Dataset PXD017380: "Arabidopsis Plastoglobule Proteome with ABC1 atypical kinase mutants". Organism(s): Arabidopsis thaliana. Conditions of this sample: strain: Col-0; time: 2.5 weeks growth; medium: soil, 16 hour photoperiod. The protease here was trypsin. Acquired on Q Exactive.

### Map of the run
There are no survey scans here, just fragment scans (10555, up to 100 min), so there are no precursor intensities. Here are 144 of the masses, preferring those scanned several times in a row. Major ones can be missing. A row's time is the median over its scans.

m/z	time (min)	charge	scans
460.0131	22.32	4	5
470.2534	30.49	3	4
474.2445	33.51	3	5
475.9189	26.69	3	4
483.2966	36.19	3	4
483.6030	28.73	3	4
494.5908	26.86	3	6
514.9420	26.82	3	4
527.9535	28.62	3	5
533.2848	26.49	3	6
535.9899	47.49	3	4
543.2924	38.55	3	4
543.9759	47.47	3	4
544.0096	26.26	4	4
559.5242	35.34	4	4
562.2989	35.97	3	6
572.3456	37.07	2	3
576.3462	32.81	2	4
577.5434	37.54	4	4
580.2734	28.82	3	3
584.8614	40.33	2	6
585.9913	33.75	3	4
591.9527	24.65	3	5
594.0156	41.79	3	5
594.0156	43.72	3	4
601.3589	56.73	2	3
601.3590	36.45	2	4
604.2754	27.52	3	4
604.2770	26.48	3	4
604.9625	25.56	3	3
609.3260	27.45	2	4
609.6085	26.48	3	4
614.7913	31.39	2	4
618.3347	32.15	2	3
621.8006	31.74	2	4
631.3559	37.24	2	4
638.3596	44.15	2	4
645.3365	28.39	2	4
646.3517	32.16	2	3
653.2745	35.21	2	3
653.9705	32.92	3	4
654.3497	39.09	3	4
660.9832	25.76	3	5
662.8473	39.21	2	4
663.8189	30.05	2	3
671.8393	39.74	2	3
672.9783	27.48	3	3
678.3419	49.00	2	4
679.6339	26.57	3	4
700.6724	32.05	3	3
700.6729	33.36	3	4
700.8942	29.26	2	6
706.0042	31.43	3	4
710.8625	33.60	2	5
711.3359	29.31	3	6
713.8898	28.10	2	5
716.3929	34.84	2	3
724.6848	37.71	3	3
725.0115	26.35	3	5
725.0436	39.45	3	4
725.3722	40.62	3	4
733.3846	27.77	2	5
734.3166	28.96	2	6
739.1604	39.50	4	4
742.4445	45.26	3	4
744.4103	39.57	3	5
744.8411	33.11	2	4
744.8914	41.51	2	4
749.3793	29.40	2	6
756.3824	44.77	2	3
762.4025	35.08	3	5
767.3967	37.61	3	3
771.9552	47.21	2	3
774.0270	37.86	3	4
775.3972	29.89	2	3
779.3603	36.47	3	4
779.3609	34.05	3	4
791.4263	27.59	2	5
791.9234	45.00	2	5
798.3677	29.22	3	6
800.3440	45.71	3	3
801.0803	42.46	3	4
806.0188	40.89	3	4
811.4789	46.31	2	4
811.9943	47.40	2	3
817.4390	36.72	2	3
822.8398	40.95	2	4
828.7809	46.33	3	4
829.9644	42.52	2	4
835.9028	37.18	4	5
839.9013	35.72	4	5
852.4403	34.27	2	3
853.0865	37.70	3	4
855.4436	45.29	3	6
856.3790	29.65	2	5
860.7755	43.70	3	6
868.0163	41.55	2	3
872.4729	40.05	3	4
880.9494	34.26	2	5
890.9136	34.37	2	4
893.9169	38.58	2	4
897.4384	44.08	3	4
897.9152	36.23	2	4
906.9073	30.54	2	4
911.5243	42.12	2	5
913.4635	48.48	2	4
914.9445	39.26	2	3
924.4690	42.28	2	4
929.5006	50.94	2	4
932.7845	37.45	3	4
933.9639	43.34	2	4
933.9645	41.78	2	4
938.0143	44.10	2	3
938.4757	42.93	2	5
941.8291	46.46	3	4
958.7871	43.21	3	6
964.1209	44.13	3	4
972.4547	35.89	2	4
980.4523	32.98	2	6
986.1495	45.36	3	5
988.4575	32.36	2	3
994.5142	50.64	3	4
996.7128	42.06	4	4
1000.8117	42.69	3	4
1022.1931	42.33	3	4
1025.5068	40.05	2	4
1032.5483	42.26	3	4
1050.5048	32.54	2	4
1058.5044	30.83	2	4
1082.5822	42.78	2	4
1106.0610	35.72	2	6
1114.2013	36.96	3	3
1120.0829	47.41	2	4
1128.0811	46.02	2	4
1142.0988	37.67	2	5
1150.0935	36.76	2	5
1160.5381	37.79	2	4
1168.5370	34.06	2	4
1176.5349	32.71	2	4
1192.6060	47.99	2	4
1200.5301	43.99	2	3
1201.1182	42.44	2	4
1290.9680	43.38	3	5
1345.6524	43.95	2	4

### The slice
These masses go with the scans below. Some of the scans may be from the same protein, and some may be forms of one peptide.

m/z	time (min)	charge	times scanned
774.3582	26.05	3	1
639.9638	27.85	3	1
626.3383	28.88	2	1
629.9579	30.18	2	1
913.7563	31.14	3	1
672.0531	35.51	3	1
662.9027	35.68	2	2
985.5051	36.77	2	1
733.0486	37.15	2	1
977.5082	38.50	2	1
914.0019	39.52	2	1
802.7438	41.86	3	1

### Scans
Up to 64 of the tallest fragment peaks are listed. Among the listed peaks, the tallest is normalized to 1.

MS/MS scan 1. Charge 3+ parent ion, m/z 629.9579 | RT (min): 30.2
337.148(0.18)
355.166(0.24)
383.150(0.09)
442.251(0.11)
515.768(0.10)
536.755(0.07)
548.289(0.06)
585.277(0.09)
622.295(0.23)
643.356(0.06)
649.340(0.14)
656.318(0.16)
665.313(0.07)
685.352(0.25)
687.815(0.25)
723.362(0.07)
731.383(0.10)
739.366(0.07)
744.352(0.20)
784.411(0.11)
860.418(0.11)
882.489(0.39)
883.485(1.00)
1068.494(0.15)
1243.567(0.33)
Best candidate: EDGVIMNDETVHQLC(cam)K, 90%
Annotation:
548.289 y4
685.352 y5
784.411 y6
1243.567 y10
622.295 y10²⁺
687.815 y11²⁺
744.352 y12²⁺
383.150 b4-H2O

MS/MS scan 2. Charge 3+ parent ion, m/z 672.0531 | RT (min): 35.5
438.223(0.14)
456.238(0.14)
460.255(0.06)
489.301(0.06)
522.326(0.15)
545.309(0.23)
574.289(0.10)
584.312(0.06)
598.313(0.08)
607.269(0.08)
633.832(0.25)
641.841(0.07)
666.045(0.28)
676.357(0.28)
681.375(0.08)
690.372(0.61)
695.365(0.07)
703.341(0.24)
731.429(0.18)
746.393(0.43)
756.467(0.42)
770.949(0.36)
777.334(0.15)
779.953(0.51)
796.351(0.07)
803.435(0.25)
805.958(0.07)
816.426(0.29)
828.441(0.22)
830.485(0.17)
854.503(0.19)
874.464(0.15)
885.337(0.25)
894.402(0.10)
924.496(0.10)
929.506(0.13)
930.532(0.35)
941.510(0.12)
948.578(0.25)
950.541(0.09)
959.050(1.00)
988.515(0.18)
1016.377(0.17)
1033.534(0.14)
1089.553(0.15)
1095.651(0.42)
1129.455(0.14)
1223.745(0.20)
Best candidate: PGSITPHTKFEAIIYVLK, 99%
Annotation:
522.326 y4
948.578 y8
1095.651 y9
1223.745 y10
731.429 y12²⁺
779.953 y13²⁺
830.485 y14²⁺
930.532 y16²⁺
959.050 y17²⁺
456.238 b5
460.255 b9²⁺
598.313 b11²⁺
633.832 b12²⁺
690.372 b13²⁺
828.441 b15²⁺
770.949 y13-H2O²⁺
950.541 y17-NH3²⁺
681.375 b13-H2O²⁺
666.045 precursor-H2O³⁺

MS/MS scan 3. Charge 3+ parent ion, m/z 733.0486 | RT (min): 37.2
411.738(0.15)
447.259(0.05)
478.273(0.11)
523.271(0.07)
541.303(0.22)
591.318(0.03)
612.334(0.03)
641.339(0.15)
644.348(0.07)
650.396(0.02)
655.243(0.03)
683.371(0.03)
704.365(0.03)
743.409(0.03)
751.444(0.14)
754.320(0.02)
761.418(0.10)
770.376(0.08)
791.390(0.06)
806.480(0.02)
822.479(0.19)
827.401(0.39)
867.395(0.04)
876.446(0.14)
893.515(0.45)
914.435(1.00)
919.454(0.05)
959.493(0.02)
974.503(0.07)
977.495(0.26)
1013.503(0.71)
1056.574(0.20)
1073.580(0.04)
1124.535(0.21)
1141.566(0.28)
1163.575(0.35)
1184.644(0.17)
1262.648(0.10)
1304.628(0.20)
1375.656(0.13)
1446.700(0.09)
Best candidate: DKSPLPIAAYQVSGEYSMIK, 99%
Annotation:
478.273 y4
641.339 y5
770.376 y6
827.401 y7
914.435 y8
1013.503 y9
1141.566 y10
1304.628 y11
1375.656 y12
1446.700 y13
977.495 y18²⁺
541.303 b5
751.444 b7
822.479 b8
411.738 b8²⁺
893.515 b9
447.259 b9²⁺
1056.574 b10
1184.644 b11
1124.535 y10-NH3
876.446 y16-H2O²⁺
644.348 internal-PIAAYQ

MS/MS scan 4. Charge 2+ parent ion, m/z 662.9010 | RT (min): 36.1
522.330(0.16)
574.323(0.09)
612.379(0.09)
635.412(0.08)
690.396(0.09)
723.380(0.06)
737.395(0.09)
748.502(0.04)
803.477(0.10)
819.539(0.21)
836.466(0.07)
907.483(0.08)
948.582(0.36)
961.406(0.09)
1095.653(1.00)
Compared with scan 2, the neutral mass is about 689.35 Da lighter. The peaks in common include scan 2's y4, y8 and y9.
Best candidate: TKFEAIIYVLK, 99%
Annotation:
522.330 y4
635.412 y5
748.502 y6
819.539 y7
948.582 y8
1095.653 y9
612.379 y10²⁺
690.396 b6
803.477 b7

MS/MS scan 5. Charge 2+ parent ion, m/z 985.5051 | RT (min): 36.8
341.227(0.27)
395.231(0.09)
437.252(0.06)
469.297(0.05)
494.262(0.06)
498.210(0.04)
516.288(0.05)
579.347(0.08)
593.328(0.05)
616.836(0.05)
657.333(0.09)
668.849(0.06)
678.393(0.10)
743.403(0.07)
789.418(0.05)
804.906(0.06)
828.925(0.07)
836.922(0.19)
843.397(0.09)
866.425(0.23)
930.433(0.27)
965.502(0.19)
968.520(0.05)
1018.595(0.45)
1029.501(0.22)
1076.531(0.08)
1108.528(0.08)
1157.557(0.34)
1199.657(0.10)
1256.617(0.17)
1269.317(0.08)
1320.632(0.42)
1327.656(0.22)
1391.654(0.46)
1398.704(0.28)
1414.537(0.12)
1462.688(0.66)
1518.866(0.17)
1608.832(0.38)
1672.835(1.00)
Best candidate: SPLPIAAYQVSGEYSM(ox)IK, 99%
Annotation:
494.262 y4
657.333 y5
843.397 y7
930.433 y8
1029.501 y9
1157.557 y10
1320.632 y11
1391.654 y12
1462.688 y13
1672.835 y15
836.922 y15²⁺
395.231 b4
579.347 b6
866.425 y8-CH4SO
965.502 y9-CH4SO
1256.617 y11-CH4SO
1327.656 y12-CH4SO
1398.704 y13-CH4SO
1608.832 y15-CH4SO
516.288 internal-PIAAY

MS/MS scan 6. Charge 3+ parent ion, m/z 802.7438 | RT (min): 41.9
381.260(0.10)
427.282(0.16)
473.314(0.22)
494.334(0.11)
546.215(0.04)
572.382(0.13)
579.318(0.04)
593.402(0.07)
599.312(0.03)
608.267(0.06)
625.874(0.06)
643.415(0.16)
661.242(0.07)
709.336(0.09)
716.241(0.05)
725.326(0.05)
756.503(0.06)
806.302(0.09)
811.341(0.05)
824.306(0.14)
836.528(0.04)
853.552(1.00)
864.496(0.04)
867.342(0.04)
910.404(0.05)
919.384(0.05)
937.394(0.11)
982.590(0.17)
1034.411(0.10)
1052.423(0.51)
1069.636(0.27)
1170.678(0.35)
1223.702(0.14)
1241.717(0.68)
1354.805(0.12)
Best candidate: DIYDTDGSNAIATSEPLAVLVNK, 99%
Annotation:
473.314 y4
572.382 y5
643.415 y6
756.503 y7
853.552 y8
427.282 y8²⁺
982.590 y9
1069.636 y10
1170.678 y11
1241.717 y12
1354.805 y13
608.267 b5
867.342 b8
1052.423 b10
836.528 y8-NH3
1223.702 y12-H2O
1034.411 b10-H2O
494.334 internal-PLAVL
593.402 internal-PLAVLV

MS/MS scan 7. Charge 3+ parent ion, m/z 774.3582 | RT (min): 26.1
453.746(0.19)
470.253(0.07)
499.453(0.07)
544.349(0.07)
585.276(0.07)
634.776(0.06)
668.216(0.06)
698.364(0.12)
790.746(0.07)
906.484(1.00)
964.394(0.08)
Best candidate: NNC(cam)EDFALYC(cam)KTGLLIM(ox)DK, 30%
Annotation:
906.484 y8
453.746 y8²⁺
964.394 b8

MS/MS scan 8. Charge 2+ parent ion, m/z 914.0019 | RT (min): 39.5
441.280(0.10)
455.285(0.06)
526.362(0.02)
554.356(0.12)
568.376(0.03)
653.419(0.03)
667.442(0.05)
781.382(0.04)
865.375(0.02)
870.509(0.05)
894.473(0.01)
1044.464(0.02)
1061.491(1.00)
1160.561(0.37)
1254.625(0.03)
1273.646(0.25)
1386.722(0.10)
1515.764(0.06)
Best candidate: IVVELIVPVAC(cam)E(me)QGMR, 30%; alternatively IVVELIVPVAC(cam)EQGMR(me), 5%
Annotation under the best match:
865.375 y7
1061.491 y9
1160.561 y10
1273.646 y11
1386.722 y12
1515.764 y13
554.356 b5
667.442 b6
1044.464 y9-NH3
526.362 a5
455.285 internal-VELI

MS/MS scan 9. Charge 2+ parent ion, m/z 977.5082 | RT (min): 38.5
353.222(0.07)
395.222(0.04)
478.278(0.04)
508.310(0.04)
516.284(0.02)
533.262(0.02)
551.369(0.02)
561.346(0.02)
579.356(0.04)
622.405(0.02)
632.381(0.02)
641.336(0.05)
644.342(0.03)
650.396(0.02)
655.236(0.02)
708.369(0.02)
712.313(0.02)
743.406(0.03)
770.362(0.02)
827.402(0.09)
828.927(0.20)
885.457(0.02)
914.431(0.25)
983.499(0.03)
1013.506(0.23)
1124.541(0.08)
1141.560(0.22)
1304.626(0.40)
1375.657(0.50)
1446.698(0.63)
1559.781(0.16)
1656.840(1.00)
Compared with scan 5, the neutral mass is about 15.99 Da lighter. Recurring here: that scan's b4 and b6. Moved by the same mass: that scan's y4 to 478.278, y5 to 641.336, y7 to 827.402, y8 to 914.431, y9 to 1013.506.
Best candidate: SPLPIAAYQVSGEYSMIK, 99%
Annotation:
478.278 y4
641.336 y5
770.362 y6
827.402 y7
914.431 y8
1013.506 y9
1141.560 y10
1304.626 y11
1375.657 y12
1446.698 y13
1559.781 y14
1656.840 y15
828.927 y15²⁺
885.457 y16²⁺
395.222 b4
508.310 b5
579.356 b6
650.396 b7
1124.541 y10-NH3
561.346 b6-H2O
632.381 b7-H2O
353.222 internal-PIAA
516.284 internal-PIAAY
644.342 internal-PIAAYQ

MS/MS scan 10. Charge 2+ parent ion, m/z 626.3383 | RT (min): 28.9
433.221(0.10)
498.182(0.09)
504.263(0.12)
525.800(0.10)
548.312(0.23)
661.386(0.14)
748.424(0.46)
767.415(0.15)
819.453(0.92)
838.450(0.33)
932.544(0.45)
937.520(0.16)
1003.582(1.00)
Best candidate: TM(ox)ALASIGSSVAK, 99%
Annotation:
548.312 y6
661.386 y7
748.424 y8
819.453 y9
932.544 y10
1003.582 y11

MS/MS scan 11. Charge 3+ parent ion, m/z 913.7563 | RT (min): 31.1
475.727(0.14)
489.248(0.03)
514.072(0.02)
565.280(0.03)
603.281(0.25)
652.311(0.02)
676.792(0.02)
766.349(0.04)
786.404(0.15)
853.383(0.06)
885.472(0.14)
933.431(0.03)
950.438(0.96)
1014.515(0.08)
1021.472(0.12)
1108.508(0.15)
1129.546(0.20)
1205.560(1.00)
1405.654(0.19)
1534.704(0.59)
Best candidate: KETSSGPVVEDFEEPSAPSNYNEAR, 99%
Annotation:
489.248 y4
652.311 y5
766.349 y6
853.383 y7
950.438 y8
475.727 y8²⁺
1021.472 y9
1108.508 y10
1205.560 y11
603.281 y11²⁺
786.404 b8
885.472 b9
1014.515 b10
1129.546 b11
565.280 b11²⁺
1405.654 b13
1534.704 b14

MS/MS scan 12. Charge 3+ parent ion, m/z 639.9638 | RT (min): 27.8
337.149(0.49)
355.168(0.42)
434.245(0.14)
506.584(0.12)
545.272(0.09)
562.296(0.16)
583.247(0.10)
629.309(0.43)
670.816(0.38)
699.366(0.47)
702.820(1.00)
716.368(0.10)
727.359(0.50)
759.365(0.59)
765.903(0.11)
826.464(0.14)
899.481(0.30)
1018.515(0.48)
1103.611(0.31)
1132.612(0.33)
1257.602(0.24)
Best candidate: EDGVIM(ox)NDETVHQLC(pam)K, 40%
Annotation:
434.245 y3
699.366 y5
899.481 y7
1257.602 y10
629.309 y10²⁺
702.820 y11²⁺
759.365 y12²⁺
545.272 y4-NH3
727.359 y12-CH4SO²⁺

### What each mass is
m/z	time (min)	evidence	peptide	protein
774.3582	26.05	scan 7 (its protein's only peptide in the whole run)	NNC(cam)EDFALYC(cam)KTGLLIM(ox)DK (only a guess)	hypothetical protein (A0A7G2DRJ6), if the peptide is right (rests on one peptide)
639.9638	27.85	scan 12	EDGVIM(ox)NDETVHQLC(pam)K (only a guess)	HEMB1, if the peptide is right
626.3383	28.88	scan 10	TM(ox)ALASIGSSVAK	TUFA
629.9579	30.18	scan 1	EDGVIMNDETVHQLC(cam)K	HEMB1
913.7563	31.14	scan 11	KETSSGPVVEDFEEPSAPSNYNEAR	FTSZ2-1
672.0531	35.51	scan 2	PGSITPHTKFEAIIYVLK	TUFA
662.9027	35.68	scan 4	TKFEAIIYVLK	TUFA
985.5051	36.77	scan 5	SPLPIAAYQVSGEYSM(ox)IK	HEMB1
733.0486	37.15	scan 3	DKSPLPIAAYQVSGEYSMIK	HEMB1
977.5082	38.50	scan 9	SPLPIAAYQVSGEYSMIK	HEMB1
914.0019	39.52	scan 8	IVVELIVPVAC(cam)E(me)QGMR (only a guess)	TUFA, if the peptide is right
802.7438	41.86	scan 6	DIYDTDGSNAIATSEPLAVLVNK	CTPA2

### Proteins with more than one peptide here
- Scans 1, 3, 5 and 9: 3 peptides of Delta-aminolevulinic acid dehydratase 1, chloroplastic (HEMB1, Q9SFH9). These scans cover residues 237-252 and 365-384 of its 430 residues. Scan 12 may belong here too.
- Scans 2, 4 and 10: 3 peptides of Elongation factor Tu, chloroplastic (TUFA, P17745). These scans cover residues 100-112 and 373-390 of its 476 residues. Scan 8 may belong here too.